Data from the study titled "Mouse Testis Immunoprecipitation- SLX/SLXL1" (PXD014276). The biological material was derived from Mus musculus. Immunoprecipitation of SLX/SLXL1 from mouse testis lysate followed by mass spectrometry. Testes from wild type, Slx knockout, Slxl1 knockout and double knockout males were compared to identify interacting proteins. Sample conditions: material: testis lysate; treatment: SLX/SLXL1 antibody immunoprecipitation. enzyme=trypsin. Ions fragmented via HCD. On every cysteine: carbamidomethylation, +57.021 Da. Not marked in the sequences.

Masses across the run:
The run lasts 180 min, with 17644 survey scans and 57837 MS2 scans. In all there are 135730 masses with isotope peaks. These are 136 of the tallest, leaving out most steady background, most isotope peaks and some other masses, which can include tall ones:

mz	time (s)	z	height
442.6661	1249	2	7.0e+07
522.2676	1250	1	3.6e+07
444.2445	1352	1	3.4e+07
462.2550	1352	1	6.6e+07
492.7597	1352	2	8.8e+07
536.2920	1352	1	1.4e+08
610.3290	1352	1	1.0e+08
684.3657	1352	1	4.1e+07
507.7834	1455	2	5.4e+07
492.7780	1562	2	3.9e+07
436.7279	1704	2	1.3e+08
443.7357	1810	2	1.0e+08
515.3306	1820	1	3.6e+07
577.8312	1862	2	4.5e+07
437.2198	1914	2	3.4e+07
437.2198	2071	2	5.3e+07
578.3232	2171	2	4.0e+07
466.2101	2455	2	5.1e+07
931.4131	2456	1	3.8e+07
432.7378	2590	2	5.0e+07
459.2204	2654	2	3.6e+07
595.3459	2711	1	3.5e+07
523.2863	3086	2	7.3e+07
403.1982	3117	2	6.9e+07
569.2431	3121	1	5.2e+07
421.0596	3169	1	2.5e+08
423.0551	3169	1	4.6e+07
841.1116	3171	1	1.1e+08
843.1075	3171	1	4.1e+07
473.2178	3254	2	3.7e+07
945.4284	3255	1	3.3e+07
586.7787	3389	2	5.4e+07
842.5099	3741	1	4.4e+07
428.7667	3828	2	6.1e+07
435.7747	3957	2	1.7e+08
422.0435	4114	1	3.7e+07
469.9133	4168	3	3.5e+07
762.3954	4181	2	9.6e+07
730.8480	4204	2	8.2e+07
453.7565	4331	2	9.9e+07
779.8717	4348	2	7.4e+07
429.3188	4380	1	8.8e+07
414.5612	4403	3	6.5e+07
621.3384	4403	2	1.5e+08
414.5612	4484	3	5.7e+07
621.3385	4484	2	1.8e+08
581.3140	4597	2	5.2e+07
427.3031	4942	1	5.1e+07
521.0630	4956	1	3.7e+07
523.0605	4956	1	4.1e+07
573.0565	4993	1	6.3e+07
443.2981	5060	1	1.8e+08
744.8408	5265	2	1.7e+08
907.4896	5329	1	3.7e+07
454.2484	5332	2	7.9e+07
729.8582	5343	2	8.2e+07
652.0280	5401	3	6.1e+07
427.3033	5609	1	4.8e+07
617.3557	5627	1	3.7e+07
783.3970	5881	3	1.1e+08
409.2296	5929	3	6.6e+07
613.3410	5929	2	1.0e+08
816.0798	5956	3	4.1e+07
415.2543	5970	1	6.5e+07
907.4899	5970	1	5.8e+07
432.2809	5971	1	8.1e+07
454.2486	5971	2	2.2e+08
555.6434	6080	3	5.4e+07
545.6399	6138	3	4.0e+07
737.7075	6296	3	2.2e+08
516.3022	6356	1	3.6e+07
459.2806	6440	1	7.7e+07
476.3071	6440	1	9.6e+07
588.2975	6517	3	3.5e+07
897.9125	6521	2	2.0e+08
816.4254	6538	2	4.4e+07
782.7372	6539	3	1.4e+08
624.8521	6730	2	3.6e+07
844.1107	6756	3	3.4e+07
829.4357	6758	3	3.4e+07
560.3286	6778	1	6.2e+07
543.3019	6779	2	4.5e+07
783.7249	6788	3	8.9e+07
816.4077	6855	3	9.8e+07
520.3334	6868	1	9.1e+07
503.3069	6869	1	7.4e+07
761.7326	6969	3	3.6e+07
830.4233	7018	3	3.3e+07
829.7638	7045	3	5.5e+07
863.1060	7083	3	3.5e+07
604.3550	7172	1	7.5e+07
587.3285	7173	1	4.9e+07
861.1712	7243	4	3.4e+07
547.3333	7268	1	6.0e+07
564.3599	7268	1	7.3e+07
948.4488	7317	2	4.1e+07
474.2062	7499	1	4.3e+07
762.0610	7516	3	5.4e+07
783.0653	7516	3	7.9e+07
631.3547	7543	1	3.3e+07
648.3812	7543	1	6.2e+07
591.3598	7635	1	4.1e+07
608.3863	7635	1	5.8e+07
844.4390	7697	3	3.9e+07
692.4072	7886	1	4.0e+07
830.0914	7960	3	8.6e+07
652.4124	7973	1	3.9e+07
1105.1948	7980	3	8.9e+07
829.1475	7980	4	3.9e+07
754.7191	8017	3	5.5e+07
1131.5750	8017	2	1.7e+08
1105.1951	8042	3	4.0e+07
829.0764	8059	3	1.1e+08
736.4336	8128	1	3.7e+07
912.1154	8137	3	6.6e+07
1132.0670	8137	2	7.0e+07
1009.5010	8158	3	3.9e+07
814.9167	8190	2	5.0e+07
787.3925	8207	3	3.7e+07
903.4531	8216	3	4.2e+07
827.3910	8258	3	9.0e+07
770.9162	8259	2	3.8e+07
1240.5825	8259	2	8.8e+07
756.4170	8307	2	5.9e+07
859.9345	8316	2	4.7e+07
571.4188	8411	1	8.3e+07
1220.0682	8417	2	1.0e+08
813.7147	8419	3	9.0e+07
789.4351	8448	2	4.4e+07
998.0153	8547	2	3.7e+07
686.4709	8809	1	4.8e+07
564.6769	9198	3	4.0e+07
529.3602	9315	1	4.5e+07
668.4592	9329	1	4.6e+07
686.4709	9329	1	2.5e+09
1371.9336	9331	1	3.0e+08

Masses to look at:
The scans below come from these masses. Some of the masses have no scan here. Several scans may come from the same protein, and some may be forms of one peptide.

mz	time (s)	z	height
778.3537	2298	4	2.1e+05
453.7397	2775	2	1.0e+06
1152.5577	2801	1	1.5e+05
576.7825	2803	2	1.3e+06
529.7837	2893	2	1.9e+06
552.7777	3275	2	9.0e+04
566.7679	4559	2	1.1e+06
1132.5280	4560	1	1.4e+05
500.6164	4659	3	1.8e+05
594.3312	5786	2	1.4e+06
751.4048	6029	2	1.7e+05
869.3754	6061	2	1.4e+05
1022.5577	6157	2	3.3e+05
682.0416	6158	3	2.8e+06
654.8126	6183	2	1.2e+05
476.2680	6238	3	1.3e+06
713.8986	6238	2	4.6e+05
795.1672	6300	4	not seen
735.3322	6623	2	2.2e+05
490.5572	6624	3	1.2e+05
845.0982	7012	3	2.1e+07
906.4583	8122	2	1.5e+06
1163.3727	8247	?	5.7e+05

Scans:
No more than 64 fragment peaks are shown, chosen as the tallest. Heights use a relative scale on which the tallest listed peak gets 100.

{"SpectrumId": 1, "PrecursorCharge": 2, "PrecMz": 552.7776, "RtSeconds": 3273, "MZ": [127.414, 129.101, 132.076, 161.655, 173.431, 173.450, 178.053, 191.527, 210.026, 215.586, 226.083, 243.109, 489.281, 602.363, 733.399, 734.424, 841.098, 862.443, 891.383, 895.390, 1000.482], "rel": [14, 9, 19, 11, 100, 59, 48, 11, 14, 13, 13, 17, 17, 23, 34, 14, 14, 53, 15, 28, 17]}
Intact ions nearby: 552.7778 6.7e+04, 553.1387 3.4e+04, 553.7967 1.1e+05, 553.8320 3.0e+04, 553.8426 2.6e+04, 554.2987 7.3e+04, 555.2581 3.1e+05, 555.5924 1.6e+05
Peptide call: NQEMLQSVR - confident, 99%
Protein: Coiled-coil domain containing 180 (Ccdc180, J3QNE4)
Fragment ions:
226.083,b2-NH3
243.109,b2
489.281,y4
602.363,y5
733.399,y6
862.443,y7

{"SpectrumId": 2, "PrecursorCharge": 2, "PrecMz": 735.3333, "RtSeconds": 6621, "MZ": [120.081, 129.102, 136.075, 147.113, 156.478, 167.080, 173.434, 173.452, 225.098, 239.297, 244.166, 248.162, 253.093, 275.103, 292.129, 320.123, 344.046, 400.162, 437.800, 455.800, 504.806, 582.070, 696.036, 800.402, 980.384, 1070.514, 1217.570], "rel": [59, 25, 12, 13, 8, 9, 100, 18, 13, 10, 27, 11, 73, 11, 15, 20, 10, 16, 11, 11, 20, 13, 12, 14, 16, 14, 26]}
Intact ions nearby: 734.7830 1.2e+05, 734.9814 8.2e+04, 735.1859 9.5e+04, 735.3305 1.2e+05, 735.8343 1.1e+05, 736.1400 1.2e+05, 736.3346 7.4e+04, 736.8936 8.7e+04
Peptide call: DHFCLCFLETK - confident, 99%
Protein: WD repeat-containing protein WRAP73 (Wrap73, Q9JM98)
Fragment ions:
120.081,imm F
129.102,y1-H2O
147.113,y1
225.098,a2
248.162,y2
253.093,b2
400.162,b3
980.384,b7
1070.514,y8
1217.570,y9

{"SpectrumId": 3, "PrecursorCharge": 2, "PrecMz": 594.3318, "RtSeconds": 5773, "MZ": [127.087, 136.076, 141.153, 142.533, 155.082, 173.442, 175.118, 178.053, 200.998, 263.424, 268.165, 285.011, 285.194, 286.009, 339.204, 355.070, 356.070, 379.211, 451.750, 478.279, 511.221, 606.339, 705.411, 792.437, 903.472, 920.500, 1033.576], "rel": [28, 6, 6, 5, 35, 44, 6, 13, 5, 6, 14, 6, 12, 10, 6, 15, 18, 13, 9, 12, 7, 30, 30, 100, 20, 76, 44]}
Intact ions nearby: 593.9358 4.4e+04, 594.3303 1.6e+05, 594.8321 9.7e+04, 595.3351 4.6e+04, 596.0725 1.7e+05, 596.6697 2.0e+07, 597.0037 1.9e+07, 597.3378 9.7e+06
Peptide call: GPLQSVQVFGR - confident, 99%
Protein: Small ribosomal subunit protein uS9 (Rps16, P14131)
Fragment ions:
127.087,a2
155.082,b2
175.118,y1
268.165,b3
339.204,int(PLQ)
379.211,y3
451.750,y8-H2O²⁺
478.279,y4
606.339,y5
705.411,y6
792.437,y7
903.472,y8-NH3
920.500,y8
1033.576,y9

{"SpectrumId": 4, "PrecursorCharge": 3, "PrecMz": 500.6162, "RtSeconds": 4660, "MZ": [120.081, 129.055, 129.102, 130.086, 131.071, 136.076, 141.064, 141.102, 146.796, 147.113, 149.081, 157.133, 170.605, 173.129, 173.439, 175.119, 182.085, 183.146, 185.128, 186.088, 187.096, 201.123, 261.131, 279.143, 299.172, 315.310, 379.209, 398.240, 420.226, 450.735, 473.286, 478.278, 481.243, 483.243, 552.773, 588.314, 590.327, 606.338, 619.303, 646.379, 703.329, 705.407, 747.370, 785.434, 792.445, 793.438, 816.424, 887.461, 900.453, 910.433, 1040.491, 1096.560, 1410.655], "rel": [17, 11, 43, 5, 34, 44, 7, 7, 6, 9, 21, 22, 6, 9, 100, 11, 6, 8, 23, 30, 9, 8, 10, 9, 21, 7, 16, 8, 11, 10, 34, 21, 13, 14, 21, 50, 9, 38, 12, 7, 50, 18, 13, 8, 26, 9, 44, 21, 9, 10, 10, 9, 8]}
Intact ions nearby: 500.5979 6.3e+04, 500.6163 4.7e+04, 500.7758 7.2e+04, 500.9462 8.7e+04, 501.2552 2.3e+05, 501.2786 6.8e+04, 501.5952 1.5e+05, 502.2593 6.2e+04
Against scan 3, this peptide measures about 312.18 Da heavier. Recurring here: that scan's y1, y3, y4, y5, y6 and y7.
Peptide call: PSKGPLQSVQVFGR - probable, 90%
Protein: Small ribosomal subunit protein uS9 (Rps16, P14131)
Fragment ions:
120.081,imm F
175.119,y1
379.209,y3
478.278,y4
606.338,y5
705.407,y6
792.445,y7

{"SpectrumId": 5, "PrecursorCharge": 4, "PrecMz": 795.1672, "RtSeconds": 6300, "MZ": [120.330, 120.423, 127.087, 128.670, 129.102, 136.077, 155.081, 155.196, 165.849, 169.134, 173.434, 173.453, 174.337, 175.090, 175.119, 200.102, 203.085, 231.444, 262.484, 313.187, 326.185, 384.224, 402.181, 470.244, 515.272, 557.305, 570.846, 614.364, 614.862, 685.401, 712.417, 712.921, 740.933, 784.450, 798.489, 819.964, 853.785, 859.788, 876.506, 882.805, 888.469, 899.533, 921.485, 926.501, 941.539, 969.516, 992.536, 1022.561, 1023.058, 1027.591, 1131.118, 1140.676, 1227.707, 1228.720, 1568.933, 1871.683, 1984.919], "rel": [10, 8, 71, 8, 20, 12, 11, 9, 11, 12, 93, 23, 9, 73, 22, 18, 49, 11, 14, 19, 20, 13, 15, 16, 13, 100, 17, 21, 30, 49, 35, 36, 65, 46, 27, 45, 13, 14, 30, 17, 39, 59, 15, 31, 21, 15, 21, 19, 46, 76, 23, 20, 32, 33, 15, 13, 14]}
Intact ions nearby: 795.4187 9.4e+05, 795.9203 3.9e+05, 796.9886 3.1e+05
Peptide call: AMAGALSTSESKYEIASGPVSLQTLKPVADR - confident, 99%
Protein: WD repeat-containing protein WRAP73 (Wrap73, Q9JM98)
Fragment ions:
127.087,int(GP-CO)
136.077,imm Y
155.081,int(GP)
175.090,a2
175.119,y1
200.102,int(AGA)
203.085,b2
313.187,int(AGAL)
402.181,b5
557.305,y5
570.846,y10²⁺
614.364,y11²⁺
614.862,y11²⁺ isotope
685.401,y6
712.417,y13²⁺
712.921,y13²⁺ isotope
740.933,y14²⁺
784.450,y15²⁺
798.489,y7
819.964,y16²⁺
876.506,y17²⁺
888.469,y25³⁺
899.533,y8
992.536,y29³⁺
1022.561,y19²⁺
1027.591,y9
1140.676,y10
1227.707,y11
1228.720,y11 isotope

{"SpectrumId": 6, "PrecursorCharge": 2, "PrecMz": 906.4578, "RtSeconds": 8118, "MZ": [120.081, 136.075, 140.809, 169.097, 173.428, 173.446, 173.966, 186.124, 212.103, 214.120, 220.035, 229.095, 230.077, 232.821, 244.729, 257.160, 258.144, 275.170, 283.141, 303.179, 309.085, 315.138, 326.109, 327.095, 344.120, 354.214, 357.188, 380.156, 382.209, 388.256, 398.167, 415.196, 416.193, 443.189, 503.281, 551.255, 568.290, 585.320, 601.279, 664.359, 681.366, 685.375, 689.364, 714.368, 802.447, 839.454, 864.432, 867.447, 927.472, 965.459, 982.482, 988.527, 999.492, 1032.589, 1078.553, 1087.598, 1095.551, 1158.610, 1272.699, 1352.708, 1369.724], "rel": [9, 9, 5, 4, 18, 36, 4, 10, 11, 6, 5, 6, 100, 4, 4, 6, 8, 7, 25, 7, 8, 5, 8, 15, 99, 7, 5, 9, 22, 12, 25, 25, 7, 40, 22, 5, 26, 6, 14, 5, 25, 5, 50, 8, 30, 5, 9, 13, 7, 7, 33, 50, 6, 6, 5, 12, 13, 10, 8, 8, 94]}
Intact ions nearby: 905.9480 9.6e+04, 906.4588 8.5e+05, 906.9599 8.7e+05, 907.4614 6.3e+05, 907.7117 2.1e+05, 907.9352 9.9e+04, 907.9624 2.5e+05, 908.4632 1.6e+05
Peptide call: NDNVPNAVWIWDIQK - confident, 99%
Protein: WD repeat-containing protein WRAP73 (Wrap73, Q9JM98)
Fragment ions:
186.124,int(NV-CO)
212.103,int(PN)
214.120,int(NV)
230.077,b2
257.160,y2-H2O
258.144,y2-NH3
275.170,y2
283.141,int(PNA)
326.109,b3-H2O
327.095,b3-NH3
344.120,b3
382.209,int(VPNA)
388.256,y3
415.196,a4
443.189,b4
503.281,y4
568.290,int(PNAVW)
585.320,int(VWIW)
601.279,int(WIWD)
685.375,y11²⁺
689.364,y5
802.447,y6
988.527,y7
1087.598,y8
1352.708,y11-NH3
1369.724,y11

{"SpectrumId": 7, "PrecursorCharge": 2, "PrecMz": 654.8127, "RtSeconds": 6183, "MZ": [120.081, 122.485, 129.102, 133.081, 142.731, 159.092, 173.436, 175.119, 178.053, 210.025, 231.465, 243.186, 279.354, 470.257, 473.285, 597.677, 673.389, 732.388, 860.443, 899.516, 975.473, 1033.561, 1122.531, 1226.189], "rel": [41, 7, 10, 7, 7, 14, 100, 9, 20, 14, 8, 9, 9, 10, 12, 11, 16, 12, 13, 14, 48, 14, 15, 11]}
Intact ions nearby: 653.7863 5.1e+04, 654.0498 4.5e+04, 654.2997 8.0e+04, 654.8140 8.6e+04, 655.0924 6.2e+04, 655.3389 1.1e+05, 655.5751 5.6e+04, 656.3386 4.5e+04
Peptide call: WFDQCVLNAR - confident, 99%
Protein: Coiled-coil domain containing 180 (Ccdc180, J3QNE4)
Fragment ions:
120.081,imm F
159.092,imm W
175.119,y1
473.285,y4
732.388,y6
860.443,y7
975.473,y8
1122.531,y9

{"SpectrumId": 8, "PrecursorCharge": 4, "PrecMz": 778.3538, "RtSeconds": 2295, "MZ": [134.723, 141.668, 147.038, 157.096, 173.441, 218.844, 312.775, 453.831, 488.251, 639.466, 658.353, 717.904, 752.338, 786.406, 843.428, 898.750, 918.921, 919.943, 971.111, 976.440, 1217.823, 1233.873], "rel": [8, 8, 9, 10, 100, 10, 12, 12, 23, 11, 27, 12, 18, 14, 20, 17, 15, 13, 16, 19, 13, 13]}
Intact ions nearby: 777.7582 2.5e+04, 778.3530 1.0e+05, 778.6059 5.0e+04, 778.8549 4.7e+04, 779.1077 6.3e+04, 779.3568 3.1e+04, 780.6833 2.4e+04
Peptide call: SPSEGPHQGPGQDHEREEQGQGQGLSPER - possible, 60%
Protein: Protamine-2 (Prm2, P07978), if the peptide is right
Fragment ions:
157.096,a2
488.251,y4
658.353,y6
786.406,y7
843.428,y8
918.921,y16²⁺
976.440,y17²⁺

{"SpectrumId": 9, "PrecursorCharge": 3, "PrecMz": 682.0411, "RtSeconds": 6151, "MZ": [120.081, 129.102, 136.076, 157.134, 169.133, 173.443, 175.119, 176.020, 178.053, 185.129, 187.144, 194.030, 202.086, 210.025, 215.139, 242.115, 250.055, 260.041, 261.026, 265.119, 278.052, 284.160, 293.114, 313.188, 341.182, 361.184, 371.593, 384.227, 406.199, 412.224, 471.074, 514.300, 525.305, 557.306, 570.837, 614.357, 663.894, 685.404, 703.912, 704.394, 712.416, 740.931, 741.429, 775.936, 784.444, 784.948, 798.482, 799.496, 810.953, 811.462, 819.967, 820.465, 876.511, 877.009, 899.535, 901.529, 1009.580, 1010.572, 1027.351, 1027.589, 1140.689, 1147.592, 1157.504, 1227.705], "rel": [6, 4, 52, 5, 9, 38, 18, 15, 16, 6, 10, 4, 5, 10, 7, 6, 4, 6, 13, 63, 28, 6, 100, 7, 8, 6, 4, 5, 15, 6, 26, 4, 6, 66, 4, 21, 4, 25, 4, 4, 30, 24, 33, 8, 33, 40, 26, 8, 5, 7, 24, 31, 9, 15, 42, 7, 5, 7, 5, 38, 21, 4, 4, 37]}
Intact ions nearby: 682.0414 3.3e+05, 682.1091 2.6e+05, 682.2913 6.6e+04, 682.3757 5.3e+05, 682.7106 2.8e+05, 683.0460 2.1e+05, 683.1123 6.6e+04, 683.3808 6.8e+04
Compared with scan 5, the neutral mass is about 1133.54 Da lighter. The peaks in common include that scan's y10²⁺, y11, y11²⁺, y13²⁺, y14²⁺, y15²⁺, y16²⁺ and y17²⁺.
Peptide call: YEIASGPVSLQTLKPVADR - confident, 99%
Protein: WD repeat-containing protein WRAP73 (Wrap73, Q9JM98)
Fragment ions:
136.076,imm Y
157.134,int(IA-CO)
175.119,y1
185.129,int(IA)
187.144,int(TL-CO)
215.139,int(TL)
242.115,int(SGP)
265.119,a2
284.160,int(PVS)
293.114,b2
341.182,int(SGPV)
361.184,y3
406.199,b3
514.300,y9²⁺
525.305,int(PVSLQ)
557.306,y5
570.837,y10²⁺
614.357,y11²⁺
663.894,y12²⁺
685.404,y6
703.912,y13-NH3²⁺
712.416,y13²⁺
740.931,y14²⁺
741.429,y14²⁺ isotope
775.936,y15-NH3²⁺
784.444,y15²⁺
784.948,y15²⁺ isotope
798.482,y7
810.953,y16-H2O²⁺
811.462,y16-NH3²⁺
819.967,y16²⁺
820.465,y16²⁺ isotope
876.511,y17²⁺
877.009,y17²⁺ isotope
899.535,y8
1009.580,y9-H2O
1010.572,y9-NH3
1027.589,y9
1140.689,y10
1227.705,y11

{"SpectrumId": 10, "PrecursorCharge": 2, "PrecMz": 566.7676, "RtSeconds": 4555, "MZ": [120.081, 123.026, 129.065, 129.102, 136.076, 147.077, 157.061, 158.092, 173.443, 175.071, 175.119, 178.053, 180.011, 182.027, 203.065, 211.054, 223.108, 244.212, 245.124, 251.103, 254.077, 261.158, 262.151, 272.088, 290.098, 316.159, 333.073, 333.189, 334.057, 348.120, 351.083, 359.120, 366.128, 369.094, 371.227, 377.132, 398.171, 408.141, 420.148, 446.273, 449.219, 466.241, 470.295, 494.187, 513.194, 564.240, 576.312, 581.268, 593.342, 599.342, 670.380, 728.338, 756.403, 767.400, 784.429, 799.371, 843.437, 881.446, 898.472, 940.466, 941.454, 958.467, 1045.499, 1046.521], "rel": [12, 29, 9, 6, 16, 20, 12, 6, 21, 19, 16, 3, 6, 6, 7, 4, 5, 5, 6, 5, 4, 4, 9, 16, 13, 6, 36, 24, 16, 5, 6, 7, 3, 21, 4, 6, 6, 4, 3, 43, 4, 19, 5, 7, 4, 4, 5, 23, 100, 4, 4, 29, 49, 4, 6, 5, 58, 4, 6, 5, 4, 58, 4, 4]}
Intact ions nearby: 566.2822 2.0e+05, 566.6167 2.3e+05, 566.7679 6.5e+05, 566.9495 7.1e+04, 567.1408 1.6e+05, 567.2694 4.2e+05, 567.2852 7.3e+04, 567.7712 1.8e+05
Peptide call: SSDSYFLASR - confident, 99%
Protein: WD repeat-containing protein WRAP73 (Wrap73, Q9JM98)
Fragment ions:
120.081,imm F
136.076,imm Y
147.077,a2
157.061,b2-H2O
158.092,y1-NH3
175.071,b2
175.119,y1
203.065,int(SD)
223.108,int(SY-CO)
245.124,y2-NH3
251.103,int(SY)
261.158,int(FL)
262.151,y2
272.088,b3-H2O
290.098,b3
316.159,y3-NH3
333.189,y3
348.120,int(DSY-H2O)
359.120,b4-H2O
366.128,int(DSY)
377.132,b4
398.171,int(SYF)
446.273,y4
576.312,y5-NH3
593.342,y5
756.403,y6
843.437,y7
958.467,y8
1045.499,y9

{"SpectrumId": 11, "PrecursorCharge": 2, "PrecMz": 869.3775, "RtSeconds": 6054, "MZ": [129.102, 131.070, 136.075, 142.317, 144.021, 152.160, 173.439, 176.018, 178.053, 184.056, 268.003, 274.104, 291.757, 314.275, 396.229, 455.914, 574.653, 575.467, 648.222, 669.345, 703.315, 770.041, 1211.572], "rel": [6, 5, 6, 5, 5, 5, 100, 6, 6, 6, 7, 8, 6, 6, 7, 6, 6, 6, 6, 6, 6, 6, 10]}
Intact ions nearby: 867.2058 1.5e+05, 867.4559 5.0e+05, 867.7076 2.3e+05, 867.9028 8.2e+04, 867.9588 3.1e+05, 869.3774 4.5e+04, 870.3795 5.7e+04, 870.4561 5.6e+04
Peptide call: not identified

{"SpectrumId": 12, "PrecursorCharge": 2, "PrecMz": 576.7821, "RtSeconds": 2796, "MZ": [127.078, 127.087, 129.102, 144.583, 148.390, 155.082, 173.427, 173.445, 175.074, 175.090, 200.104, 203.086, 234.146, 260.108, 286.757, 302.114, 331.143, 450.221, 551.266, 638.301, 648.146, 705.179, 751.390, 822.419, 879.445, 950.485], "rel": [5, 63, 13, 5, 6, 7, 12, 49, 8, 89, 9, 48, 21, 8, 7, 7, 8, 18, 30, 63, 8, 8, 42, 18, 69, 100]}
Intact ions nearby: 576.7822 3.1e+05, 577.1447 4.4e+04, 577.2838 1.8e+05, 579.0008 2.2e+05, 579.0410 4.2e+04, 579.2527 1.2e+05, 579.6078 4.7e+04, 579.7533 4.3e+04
Peptide call: AMAGALSTSESK - confident, 99%
Protein: WD repeat-containing protein WRAP73 (Wrap73, Q9JM98)
Fragment ions:
129.102,y1-H2O
175.090,a2
200.104,int(AGA)
203.086,b2
234.146,y2
260.108,int(MAG)
331.143,b4
450.221,y4
551.266,y5
638.301,y6
751.390,y7
822.419,y8
879.445,y9
950.485,y10

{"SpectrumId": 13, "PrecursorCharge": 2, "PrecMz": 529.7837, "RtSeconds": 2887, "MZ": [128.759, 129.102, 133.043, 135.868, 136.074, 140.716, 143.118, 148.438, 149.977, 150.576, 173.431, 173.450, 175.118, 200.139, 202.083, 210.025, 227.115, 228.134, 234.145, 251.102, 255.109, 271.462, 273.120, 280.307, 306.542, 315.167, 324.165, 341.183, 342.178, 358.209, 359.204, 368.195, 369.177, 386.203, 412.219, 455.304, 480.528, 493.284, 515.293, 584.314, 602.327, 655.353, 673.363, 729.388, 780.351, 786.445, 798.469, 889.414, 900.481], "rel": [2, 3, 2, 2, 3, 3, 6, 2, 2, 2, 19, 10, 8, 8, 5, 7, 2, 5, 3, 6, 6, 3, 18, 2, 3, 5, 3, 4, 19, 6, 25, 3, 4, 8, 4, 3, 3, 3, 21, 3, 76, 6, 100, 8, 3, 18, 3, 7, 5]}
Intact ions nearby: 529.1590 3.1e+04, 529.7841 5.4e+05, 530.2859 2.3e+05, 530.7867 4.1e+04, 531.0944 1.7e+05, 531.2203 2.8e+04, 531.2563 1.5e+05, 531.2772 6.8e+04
Peptide call: KQEAAPTGTR - likely, 80%
Protein: Zinc finger protein 28 (Zfp28, P10078), if the peptide is right
Fragment ions:
175.118,y1
341.183,int(AAPT)
358.209,a3
368.195,b3-H2O
369.177,b3-NH3
386.203,b3
584.314,y6-H2O
602.327,y6
655.353,y7-H2O
673.363,y7

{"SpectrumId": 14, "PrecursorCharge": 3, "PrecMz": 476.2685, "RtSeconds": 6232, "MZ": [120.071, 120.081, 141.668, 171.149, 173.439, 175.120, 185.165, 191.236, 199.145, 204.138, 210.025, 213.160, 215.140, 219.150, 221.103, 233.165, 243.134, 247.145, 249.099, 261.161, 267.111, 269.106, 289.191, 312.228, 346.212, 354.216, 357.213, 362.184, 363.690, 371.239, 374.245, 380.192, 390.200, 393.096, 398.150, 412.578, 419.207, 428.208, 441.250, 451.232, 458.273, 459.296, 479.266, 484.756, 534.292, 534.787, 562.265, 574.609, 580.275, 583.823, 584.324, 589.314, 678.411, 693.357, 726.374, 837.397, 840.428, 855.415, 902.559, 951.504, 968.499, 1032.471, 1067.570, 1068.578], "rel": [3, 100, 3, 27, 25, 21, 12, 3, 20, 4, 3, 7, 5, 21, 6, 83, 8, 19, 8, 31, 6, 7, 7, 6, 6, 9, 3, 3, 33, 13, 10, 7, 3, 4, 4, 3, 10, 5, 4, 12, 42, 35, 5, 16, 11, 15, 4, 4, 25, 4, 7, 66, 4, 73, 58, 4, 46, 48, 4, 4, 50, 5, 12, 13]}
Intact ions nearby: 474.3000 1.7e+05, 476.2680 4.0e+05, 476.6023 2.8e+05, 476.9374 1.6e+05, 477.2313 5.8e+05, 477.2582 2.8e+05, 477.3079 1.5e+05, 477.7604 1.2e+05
Peptide call: LFVVLEHMSPVR - confident, 99%
Protein: WD repeat-containing protein WRAP73 (Wrap73, Q9JM98)
Fragment ions:
120.081,imm F
171.149,int(VV-CO)
175.120,y1
185.165,int(VL-CO)
199.145,int(VV)
213.160,int(VL)
215.140,int(LE-CO)
219.150,int(FV-CO)
233.165,a2
243.134,int(LE)
247.145,int(FV)
249.099,int(EH-H2O)
261.161,b2
267.111,int(EH)
269.106,int(HM)
312.228,int(VVL)
346.212,int(FVV)
354.216,y3-NH3
362.184,int(LEH-H2O)
363.690,y6²⁺
371.239,y3
380.192,int(LEH)
398.150,int(EHM)
419.207,y7-H2O²⁺
428.208,y7²⁺
441.250,y4-NH3
458.273,y4
459.296,b4
484.756,y8²⁺
534.292,y9²⁺
583.823,y10²⁺
589.314,y5
726.374,y6
855.415,y7
968.499,y8
1067.570,y9
1068.578,y9 isotope

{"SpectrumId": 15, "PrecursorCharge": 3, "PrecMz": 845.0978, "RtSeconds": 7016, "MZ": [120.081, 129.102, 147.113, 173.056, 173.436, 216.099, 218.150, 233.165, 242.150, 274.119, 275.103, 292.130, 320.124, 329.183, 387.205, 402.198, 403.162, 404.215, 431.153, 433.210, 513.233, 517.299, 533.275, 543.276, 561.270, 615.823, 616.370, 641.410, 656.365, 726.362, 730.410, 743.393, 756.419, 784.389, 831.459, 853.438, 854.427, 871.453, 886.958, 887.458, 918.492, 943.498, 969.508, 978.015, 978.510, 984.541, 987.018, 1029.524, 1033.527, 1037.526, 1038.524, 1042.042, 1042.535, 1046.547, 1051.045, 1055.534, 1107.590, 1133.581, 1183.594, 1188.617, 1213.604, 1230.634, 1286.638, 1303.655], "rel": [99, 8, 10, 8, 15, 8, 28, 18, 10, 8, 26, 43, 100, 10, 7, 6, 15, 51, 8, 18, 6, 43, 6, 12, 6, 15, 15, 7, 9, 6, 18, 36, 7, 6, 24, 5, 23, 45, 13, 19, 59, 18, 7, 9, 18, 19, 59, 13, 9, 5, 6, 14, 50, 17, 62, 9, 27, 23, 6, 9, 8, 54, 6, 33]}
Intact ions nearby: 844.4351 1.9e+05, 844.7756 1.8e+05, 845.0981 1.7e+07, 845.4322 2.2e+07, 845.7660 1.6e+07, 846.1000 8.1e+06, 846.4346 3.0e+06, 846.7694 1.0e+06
Peptide call: TVSRQEEEDLLRVEAQLSSDTK - possible, 60%; or SRPYSAGTNGTGAISEPSPPKPSFK - unlikely, 5%
Protein: Inhibitor of nuclear factor kappa-B kinase-interacting protein (Ikbip, Q9DBZ1), if the peptide is right
Fragment ions (first sequence):
129.102,y1-H2O
147.113,y1
730.410,y13²⁺
1033.527,b18-H2O²⁺
1042.535,b18²⁺

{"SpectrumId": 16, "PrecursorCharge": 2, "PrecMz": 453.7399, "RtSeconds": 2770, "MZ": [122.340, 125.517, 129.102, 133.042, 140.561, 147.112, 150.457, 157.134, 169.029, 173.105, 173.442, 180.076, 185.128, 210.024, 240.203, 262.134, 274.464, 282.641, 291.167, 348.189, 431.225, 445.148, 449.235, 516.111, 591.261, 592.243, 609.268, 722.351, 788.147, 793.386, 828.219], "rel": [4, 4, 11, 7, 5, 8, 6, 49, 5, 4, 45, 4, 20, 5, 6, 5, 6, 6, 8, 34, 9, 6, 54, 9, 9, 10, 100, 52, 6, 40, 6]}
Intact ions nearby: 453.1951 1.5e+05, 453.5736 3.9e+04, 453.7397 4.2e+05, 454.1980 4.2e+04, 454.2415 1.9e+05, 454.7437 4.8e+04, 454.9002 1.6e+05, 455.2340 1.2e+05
Peptide call: LAICTGGSK - confident, 99%
Protein: WD repeat-containing protein WRAP73 (Wrap73, Q9JM98)
Fragment ions:
129.102,y1-H2O
133.042,imm C(cam)
147.112,y1
157.134,a2
185.128,b2
291.167,y3
348.189,y4
431.225,y5-H2O
449.235,y5
591.261,y6-H2O
592.243,y6-NH3
609.268,y6
722.351,y7
793.386,y8

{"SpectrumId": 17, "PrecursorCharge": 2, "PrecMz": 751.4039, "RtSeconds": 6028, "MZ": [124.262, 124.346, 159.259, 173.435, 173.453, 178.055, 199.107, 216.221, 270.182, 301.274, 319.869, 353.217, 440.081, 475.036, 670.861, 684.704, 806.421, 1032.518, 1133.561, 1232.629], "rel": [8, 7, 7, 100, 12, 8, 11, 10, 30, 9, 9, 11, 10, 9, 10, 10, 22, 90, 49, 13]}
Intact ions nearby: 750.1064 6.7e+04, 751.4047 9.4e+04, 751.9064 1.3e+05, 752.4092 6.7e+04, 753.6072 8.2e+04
Peptide call: VGLVTPESFAQPTR - probable, 90%
Protein: Coiled-coil domain containing 180 (Ccdc180, J3QNE4)
Fragment ions:
199.107,int(TP)
270.182,b3
806.421,y7
1032.518,y9
1133.561,y10
1232.629,y11

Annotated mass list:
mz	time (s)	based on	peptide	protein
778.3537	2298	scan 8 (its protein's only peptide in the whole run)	SPSEGPHQGPGQDHEREEQGQGQGLSPER (uncertain)	Prm2, if the peptide is right (rests on one peptide)
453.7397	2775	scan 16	LAICTGGSK	Wrap73
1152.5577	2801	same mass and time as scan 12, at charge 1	AMAGALSTSESK	Wrap73
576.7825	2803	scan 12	AMAGALSTSESK	Wrap73
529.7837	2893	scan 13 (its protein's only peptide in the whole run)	KQEAAPTGTR (uncertain)	Zfp28, if the peptide is right (rests on one peptide)
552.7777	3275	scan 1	NQEMLQSVR	Ccdc180
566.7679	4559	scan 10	SSDSYFLASR	Wrap73
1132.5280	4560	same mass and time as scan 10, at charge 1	SSDSYFLASR	Wrap73
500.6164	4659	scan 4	PSKGPLQSVQVFGR	Rps16
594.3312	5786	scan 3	GPLQSVQVFGR	Rps16
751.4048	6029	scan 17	VGLVTPESFAQPTR	Ccdc180
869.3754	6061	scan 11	unlabelled	-
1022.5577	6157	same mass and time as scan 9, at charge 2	YEIASGPVSLQTLKPVADR	Wrap73
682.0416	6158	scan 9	YEIASGPVSLQTLKPVADR	Wrap73
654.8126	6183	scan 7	WFDQCVLNAR	Ccdc180
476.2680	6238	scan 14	LFVVLEHMSPVR	Wrap73
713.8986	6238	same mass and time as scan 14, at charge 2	LFVVLEHMSPVR	Wrap73
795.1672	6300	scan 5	AMAGALSTSESKYEIASGPVSLQTLKPVADR	Wrap73
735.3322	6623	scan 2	DHFCLCFLETK	Wrap73
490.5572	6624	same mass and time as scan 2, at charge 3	DHFCLCFLETK	Wrap73
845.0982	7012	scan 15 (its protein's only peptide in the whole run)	TVSRQEEEDLLRVEAQLSSDTK (uncertain)	Ikbip, if the peptide is right (rests on one peptide)
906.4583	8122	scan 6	NDNVPNAVWIWDIQK	Wrap73
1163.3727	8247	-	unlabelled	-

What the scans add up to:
- Scans 1, 7 and 17: 3 peptides of Coiled-coil domain containing 180 (Ccdc180, J3QNE4). These scans cover residues 362-370, 883-892 and 1225-1238 of its 1664 residues.
- Scans 2, 5, 6, 9, 10, 12, 14 and 16: 8 peptides of WD repeat-containing protein WRAP73 (Wrap73, Q9JM98). These scans cover residues 296-326, 339-363, 366-377, 388-396 and 436-446 of its 462 residues.
- Scans 3 and 4: 2 peptides of Small ribosomal subunit protein uS9 (Rps16, P14131). These scans cover residues 2-15 of its 146 residues.